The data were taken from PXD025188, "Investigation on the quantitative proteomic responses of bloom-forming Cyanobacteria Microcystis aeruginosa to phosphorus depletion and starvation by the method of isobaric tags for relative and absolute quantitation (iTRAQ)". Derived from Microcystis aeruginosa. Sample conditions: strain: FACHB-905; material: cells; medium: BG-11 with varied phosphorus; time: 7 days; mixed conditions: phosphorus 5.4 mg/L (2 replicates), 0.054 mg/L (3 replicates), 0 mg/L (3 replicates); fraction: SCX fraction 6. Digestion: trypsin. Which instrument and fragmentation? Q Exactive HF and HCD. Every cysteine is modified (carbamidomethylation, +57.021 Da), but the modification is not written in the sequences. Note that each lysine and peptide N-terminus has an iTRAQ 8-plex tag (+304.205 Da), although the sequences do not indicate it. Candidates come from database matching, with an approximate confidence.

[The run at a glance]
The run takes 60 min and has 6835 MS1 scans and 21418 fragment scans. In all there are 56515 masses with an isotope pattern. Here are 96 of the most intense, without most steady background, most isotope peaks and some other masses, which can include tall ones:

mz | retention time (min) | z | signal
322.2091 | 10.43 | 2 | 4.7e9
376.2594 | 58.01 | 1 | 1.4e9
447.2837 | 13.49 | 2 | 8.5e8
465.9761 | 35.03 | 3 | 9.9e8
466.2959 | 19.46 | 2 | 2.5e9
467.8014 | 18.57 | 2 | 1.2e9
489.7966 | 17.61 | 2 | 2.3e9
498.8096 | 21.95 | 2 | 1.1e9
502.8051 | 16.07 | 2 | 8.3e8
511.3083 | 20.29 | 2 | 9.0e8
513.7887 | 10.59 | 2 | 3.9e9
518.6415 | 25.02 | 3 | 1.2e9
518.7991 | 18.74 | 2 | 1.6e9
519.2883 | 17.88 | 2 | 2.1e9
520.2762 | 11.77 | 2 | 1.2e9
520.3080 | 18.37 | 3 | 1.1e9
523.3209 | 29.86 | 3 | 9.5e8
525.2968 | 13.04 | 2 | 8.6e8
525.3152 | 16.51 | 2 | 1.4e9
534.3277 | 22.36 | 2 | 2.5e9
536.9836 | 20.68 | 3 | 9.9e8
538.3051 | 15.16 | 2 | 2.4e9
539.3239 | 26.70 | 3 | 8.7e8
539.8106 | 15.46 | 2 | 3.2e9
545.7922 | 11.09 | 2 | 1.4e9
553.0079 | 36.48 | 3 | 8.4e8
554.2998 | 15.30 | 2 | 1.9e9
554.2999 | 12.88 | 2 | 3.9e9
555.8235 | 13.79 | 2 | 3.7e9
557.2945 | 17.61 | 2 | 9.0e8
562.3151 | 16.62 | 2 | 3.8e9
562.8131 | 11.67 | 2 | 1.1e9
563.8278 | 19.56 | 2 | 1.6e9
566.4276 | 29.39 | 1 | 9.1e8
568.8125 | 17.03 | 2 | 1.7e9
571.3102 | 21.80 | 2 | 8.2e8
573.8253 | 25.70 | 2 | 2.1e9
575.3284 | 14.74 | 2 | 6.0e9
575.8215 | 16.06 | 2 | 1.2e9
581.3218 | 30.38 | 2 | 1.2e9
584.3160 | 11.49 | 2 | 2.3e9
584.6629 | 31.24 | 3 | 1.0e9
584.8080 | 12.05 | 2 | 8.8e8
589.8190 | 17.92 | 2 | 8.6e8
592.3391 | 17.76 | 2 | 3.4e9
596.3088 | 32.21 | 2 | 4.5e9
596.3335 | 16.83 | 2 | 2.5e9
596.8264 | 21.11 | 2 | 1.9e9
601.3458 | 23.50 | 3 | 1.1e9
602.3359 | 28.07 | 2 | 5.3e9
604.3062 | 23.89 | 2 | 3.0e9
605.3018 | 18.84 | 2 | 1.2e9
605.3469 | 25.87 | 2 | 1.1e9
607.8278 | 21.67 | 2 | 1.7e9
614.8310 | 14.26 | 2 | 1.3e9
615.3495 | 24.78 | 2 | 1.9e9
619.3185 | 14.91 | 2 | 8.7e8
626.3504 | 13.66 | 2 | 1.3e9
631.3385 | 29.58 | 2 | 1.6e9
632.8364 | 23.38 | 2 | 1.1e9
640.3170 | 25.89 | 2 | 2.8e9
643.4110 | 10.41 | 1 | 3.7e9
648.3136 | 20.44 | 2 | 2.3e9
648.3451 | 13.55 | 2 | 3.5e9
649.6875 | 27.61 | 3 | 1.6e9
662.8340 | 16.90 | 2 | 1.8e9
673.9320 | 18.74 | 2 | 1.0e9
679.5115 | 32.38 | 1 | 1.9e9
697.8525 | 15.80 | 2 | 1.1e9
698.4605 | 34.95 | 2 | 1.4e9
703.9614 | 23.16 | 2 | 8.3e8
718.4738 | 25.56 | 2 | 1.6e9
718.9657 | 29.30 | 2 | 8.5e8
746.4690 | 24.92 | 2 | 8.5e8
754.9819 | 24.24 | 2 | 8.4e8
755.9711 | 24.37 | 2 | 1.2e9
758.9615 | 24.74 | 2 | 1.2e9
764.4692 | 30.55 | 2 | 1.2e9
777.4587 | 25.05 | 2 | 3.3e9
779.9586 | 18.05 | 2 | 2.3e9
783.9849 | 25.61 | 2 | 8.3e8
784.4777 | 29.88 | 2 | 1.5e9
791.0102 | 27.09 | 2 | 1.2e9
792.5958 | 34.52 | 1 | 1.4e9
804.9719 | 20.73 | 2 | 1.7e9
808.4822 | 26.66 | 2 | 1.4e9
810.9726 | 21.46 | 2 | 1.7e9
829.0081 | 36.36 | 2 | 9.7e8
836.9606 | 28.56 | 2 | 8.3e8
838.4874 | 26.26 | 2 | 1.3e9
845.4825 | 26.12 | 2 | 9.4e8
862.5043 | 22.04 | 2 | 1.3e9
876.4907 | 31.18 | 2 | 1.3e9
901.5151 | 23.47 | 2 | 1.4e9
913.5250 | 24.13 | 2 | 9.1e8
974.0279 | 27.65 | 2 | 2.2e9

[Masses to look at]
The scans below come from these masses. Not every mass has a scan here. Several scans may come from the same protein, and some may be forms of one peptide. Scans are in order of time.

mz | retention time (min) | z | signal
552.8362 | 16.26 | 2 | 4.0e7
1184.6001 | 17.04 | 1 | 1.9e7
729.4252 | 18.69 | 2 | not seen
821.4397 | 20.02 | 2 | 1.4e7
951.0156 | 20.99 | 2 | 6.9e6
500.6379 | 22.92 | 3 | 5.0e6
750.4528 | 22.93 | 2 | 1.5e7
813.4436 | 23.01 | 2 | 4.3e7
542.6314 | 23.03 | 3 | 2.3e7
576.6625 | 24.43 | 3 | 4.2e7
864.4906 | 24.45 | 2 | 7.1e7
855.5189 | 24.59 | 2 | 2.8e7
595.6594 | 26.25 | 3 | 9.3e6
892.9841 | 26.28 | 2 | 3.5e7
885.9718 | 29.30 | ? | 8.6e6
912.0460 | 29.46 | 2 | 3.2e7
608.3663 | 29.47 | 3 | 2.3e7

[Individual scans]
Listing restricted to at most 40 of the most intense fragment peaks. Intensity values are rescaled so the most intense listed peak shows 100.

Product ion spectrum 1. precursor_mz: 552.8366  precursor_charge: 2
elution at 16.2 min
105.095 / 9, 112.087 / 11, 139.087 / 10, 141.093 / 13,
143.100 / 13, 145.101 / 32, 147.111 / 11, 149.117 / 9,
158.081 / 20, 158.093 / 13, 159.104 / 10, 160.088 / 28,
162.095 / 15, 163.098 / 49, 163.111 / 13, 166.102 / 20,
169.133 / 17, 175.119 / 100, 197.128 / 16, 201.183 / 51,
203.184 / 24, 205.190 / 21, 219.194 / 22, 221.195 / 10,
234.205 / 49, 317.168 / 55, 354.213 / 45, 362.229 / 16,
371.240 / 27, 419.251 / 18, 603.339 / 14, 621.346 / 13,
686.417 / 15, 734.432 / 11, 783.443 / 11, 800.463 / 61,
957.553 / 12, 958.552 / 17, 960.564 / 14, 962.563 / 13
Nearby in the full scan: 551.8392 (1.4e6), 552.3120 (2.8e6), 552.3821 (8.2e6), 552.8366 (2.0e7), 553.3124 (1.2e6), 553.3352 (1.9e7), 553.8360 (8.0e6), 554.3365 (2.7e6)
What it could be:
1. NTTIPVR (high, 85%)
Matched peaks: y_1 175.119 | y_3-NH3 354.213 | y_3 371.240 | b_1 419.251 | y_6 686.417 | b_3-H2O 603.339 | b_3 621.346 | y_1-NH3 158.093 | R-NH3 immonium 112.087 | b_4 734.432

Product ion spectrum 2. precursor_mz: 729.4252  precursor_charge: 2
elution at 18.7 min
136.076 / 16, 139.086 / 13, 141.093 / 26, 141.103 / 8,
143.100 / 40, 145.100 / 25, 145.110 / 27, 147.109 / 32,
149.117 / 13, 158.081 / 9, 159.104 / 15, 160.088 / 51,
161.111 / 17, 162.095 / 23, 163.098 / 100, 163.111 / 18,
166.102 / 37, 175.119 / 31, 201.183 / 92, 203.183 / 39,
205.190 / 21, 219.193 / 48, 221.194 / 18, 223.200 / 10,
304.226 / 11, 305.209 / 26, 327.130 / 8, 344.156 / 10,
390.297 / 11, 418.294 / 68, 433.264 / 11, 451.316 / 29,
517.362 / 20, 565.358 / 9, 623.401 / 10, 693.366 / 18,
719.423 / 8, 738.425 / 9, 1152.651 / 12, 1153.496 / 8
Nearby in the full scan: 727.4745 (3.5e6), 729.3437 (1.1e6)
What it could be:
1. LVSDDTAK at M+1 (very high, 98%)
Matched peaks: b_1 418.294 | y_1 451.316 | whole tag 305.209 | b_2 517.362 | a_1 390.297 | y_3 623.401 | y_4 738.425 | b_4 719.423

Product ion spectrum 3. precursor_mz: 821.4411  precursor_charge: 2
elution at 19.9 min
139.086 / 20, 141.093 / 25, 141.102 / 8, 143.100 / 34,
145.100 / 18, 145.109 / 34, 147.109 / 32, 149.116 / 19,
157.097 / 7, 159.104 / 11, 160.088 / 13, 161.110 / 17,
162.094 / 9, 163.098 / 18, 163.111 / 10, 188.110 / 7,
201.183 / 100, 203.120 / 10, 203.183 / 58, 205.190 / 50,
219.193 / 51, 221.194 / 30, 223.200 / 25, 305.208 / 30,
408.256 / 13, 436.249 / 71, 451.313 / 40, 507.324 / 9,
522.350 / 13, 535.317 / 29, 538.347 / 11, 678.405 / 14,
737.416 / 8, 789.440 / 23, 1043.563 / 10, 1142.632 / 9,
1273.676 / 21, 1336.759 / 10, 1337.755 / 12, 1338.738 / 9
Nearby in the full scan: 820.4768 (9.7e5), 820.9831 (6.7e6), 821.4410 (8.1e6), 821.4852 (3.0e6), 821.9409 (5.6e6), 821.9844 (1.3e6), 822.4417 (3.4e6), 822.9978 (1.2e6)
What it could be:
1. MVTTYGM(+15.99)SK (very high, 99%)
Matched peaks: b_1 436.249 | y_1 451.313 | whole tag 305.208 | b_2 535.317 | parent-CH4SO 2+ 789.440 | y_4-CH4SO 678.405 | a_1 408.256 | y_2 538.347 | y_7-CH4SO 1043.563 | y_8-CH4SO 1142.632 | a_2 507.324 | b_4 737.416

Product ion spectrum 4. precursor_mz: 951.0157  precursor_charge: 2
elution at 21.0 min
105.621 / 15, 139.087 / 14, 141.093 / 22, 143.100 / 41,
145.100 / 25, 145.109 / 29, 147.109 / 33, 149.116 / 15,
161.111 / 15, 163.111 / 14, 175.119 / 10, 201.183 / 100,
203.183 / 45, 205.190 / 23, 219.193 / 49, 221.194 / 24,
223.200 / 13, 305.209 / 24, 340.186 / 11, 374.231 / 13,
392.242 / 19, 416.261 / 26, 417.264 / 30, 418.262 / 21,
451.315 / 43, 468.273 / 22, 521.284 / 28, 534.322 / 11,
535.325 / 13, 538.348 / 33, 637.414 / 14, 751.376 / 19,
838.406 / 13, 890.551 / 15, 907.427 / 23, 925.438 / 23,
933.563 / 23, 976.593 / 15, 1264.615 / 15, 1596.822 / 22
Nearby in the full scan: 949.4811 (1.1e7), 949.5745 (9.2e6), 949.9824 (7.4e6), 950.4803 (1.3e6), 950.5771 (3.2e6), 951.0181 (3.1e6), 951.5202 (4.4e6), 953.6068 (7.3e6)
What it could be:
1. SETESSPLEVSK (very high, 99%)
Matched peaks: y_1 451.315 | y_2 538.348 | b_2 521.284 | whole tag 305.209 | b_6-H2O 907.427 | b_6 925.438 | b_1 392.242 | b_4 751.376 | b_9 1264.615 | y_6 976.593 | y_3 637.414 | b_5 838.406 | internal PLE 340.186

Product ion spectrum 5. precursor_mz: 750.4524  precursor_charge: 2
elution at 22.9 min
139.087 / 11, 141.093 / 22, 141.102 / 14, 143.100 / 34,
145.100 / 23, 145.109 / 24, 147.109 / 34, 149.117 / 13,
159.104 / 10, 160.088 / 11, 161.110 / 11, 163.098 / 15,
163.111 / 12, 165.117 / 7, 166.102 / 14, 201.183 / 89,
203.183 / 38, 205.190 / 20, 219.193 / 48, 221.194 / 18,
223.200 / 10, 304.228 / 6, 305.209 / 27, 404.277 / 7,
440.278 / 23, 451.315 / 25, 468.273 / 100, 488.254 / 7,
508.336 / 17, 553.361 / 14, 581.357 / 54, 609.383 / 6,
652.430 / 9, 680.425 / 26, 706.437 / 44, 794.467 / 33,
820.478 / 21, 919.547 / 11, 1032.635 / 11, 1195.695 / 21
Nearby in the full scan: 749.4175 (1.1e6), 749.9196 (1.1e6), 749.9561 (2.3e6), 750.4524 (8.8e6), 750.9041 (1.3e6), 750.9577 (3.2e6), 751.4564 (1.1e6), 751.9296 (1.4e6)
What it could be:
1. YLVNPTGK (very high, 99%)
Matched peaks: b_1 468.273 | b_2 581.357 | y_4 706.437 | b_4 794.467 | whole tag 305.209 | b_3 680.425 | y_1 451.315 | a_1 440.278 | y_5 820.478 | y_2 508.336 | a_2 553.361 | y_6 919.547 | y_7 1032.635 | a_3 652.430 | y_3 609.383

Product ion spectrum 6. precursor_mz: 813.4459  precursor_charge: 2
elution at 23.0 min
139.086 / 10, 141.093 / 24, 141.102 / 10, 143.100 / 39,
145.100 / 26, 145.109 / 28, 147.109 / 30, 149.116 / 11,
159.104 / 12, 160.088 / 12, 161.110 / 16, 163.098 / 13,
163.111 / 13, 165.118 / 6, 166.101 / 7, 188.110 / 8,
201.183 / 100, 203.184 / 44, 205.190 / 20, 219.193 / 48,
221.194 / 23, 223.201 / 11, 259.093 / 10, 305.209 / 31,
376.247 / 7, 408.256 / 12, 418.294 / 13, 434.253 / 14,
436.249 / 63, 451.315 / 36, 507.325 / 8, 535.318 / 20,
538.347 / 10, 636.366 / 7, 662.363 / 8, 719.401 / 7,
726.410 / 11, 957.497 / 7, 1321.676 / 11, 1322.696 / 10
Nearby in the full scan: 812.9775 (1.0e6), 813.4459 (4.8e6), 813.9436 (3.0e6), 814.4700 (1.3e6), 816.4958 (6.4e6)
Compared with scan 3, this peptide measures about 15.99 Da lighter. Shared peaks include that scan's b_1, b_2, y_1 and y_2.
What it could be:
1. MVTTYGMSK (very high, 99%)
Matched peaks: b_1 436.249 | y_1 451.315 | whole tag 305.209 | b_2 535.318 | a_1 408.256 | y_4 726.410 | y_2 538.347 | a_2 507.325 | b_6 957.497 | b_3 636.366 | b_4-H2O 719.401

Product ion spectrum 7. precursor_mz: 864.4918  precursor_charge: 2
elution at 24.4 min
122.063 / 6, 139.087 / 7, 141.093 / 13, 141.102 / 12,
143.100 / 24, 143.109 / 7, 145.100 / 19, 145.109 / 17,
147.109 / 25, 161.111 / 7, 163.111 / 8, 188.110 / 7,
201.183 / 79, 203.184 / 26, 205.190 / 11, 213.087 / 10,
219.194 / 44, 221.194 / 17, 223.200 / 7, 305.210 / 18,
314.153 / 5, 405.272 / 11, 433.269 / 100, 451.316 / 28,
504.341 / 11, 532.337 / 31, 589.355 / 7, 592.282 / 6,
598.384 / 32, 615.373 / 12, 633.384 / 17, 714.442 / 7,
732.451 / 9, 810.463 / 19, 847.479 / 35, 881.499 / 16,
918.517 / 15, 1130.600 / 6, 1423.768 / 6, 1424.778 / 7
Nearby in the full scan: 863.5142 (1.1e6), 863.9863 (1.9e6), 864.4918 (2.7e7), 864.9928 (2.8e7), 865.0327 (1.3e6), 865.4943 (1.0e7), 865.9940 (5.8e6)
What it could be:
1. QVTVDAPDFK (very high, 99%)
Matched peaks: b_1 433.269 | b_5 847.479 | y_2 598.384 | b_2 532.337 | y_1 451.316 | y_4 810.463 | whole tag 305.210 | b_3 633.384 | y_5 881.499 | b_6 918.517 | b_3-H2O 615.373 | a_2 504.341 | a_1 405.272 | internal PD 213.087 | b_4 732.451 | b_4-H2O 714.442 | b_8 1130.600

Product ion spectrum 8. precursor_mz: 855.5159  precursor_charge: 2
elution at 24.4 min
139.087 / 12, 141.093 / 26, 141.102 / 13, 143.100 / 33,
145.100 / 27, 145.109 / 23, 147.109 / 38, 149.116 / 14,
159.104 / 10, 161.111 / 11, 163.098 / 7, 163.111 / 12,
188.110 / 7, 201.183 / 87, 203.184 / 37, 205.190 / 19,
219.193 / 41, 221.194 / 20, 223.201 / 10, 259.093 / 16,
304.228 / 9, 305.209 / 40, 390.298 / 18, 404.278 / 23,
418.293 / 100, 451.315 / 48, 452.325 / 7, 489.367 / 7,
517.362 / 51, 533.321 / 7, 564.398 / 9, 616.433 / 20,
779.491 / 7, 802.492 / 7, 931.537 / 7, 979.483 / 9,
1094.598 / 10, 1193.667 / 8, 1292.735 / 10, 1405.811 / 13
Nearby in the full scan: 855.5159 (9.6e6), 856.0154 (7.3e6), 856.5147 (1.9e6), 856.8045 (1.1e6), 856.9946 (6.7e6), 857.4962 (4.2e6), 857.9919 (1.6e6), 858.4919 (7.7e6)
What it could be:
1. IVVGEETNLK (very high, 99%)
Matched peaks: b_1 418.293 | b_2 517.362 | y_1 451.315 | whole tag 305.209 | b_3 616.433 | a_1 390.298 | y_7 1094.598 | y_9 1292.735 | y_2 564.398 | y_8 1193.667 | b_5 802.492 | a_2 489.367 | y_4 779.491 | b_6 931.537

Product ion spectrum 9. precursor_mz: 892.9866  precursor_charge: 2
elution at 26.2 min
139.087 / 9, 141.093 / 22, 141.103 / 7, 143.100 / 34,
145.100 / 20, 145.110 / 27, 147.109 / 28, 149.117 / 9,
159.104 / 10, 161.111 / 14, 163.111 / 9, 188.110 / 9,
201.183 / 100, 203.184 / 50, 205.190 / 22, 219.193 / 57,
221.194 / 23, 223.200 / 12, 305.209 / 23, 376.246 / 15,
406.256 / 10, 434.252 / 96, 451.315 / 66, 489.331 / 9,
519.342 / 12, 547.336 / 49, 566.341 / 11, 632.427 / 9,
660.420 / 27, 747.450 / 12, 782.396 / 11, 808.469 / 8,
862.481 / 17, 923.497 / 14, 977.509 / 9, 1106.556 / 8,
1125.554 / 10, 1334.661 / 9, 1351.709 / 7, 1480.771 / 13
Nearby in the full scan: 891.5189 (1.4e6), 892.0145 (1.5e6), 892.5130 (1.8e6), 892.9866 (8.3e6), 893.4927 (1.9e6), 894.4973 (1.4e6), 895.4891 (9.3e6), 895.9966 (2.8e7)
What it could be:
1. ELLSN(+0.98)DELDK (very high, 99%)
Matched peaks: b_1 434.252 | y_1 451.315 | b_2 547.336 | b_3 660.420 | whole tag 305.209 | b_5 862.481 | y_5 923.497 | b_4 747.450 | a_2 519.342 | y_2 566.341 | a_1 406.256 | y_7 1125.554 | b_9 1334.661 | b_6 977.509 | a_3 632.427 | b_7 1106.556 | y_4 808.469 | y_9 1351.709

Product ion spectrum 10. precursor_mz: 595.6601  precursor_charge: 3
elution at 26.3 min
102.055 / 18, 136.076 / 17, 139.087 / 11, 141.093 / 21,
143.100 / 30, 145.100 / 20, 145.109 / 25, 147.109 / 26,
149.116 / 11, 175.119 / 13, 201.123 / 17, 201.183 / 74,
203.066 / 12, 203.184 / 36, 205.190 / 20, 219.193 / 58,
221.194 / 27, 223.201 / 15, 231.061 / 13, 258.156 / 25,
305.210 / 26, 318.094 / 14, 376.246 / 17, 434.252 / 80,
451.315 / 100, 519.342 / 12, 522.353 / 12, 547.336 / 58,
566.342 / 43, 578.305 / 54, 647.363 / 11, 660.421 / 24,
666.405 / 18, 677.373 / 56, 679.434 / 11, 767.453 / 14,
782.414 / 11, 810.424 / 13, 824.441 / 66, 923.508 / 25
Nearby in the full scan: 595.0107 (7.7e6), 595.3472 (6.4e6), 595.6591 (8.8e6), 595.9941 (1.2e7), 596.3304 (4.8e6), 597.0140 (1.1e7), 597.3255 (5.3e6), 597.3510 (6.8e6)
The same neutral mass as scan 9, in a different charge state and at about the same time. Shared peaks include that scan's b_1, b_2, b_3, y_1 and y_2.
What it could be:
1. ELLSN(+0.98)DELDK (high, 90%)
Matched peaks: y_1 451.315 | b_1 434.252 | b_2 547.336 | y_2 566.342 | whole tag 305.210 | b_3 660.421 | E immonium 102.055 | internal SN(+0.98)D 318.094 | a_2 519.342 | y_3 679.434

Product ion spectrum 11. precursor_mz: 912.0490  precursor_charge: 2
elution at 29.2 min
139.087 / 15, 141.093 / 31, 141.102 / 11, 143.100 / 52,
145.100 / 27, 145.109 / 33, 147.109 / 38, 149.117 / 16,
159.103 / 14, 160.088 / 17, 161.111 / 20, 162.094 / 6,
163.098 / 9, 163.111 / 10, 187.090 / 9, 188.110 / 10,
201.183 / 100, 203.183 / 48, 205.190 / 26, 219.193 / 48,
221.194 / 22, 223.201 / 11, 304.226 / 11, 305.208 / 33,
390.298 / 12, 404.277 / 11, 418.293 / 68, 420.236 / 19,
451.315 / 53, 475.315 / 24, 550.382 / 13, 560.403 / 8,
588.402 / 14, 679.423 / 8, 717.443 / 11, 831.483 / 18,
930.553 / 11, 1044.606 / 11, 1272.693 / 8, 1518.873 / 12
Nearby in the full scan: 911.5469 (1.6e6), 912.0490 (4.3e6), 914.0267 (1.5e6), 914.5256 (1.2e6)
What it could be:
1. LGLENVNVEVK at M+1 (very high, 99%)
Matched peaks: b_1 418.293 | y_1 451.315 | whole tag 305.208 | b_2 475.315 | b_5 831.483 | b_3 588.402 | y_2 550.382 | a_1 390.298 | b_7 1044.606 | b_4 717.443 | b_6 930.553 | a_3 560.403 | y_3 679.423 | b_9 1272.693

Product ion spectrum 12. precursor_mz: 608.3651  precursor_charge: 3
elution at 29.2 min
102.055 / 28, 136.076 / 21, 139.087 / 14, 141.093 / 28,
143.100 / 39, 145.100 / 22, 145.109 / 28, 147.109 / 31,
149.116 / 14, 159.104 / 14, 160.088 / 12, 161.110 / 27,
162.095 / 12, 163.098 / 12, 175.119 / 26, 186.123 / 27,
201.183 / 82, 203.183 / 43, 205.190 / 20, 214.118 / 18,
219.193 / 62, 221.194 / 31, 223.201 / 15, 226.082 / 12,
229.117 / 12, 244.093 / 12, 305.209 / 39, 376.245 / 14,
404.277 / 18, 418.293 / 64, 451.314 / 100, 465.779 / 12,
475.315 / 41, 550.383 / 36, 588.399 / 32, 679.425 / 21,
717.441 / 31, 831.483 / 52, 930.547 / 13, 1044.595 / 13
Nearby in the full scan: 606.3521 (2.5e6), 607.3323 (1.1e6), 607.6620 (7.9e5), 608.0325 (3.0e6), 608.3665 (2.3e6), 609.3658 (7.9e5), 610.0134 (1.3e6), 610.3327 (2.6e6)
What it could be:
1. LGLENVNVEVK at M+1 (very high, 99%)
Matched peaks: y_1 451.314 | b_1 418.293 | b_5 831.483 | b_2 475.315 | whole tag 305.209 | y_2 550.383 | b_3 588.399 | b_4 717.441 | E immonium 102.055 | y_3 679.425 | b_6 930.547 | b_7 1044.595

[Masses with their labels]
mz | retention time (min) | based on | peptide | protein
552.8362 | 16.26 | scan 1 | NTTIPVR | dnaK
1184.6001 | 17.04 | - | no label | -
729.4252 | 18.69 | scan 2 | LVSDDTAK at M+1 | ftsH
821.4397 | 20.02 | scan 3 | MVTTYGM(+15.99)SK | ftsH
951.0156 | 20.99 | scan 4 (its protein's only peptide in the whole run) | SETESSPLEVSK | Beta-lactamase-like protein (B0JYF0) (rests on one peptide)
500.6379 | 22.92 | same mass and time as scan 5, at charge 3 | YLVNPTGK | metK
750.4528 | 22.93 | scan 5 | YLVNPTGK | metK
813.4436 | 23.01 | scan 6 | MVTTYGMSK | ftsH
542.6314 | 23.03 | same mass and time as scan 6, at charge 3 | MVTTYGMSK | ftsH
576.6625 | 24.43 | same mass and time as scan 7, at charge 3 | QVTVDAPDFK | ftsH
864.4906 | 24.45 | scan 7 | QVTVDAPDFK | ftsH
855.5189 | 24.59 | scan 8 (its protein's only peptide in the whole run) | IVVGEETNLK | ispD (rests on one peptide)
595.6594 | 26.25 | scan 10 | ELLSN(+0.98)DELDK | metK
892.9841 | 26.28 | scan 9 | ELLSN(+0.98)DELDK | metK
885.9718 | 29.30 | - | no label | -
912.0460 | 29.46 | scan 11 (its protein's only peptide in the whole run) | LGLENVNVEVK at M+1 | Glutathione reductase (B0JUK0) (rests on one peptide)
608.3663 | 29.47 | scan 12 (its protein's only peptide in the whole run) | LGLENVNVEVK at M+1 | Glutathione reductase (B0JUK0) (rests on one peptide)

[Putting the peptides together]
- Scans 2, 3 and 6: 2 peptides of ATP-dependent zinc metalloprotease FtsH (ftsH, B0JL29). These scans cover residues 521-529 and 555-562 of its 625 residues.
- Scans 5, 9 and 10: 2 peptides of S-adenosylmethionine synthase (metK, B0JUH1). These scans cover residues 116-125 and 244-251 of its 416 residues.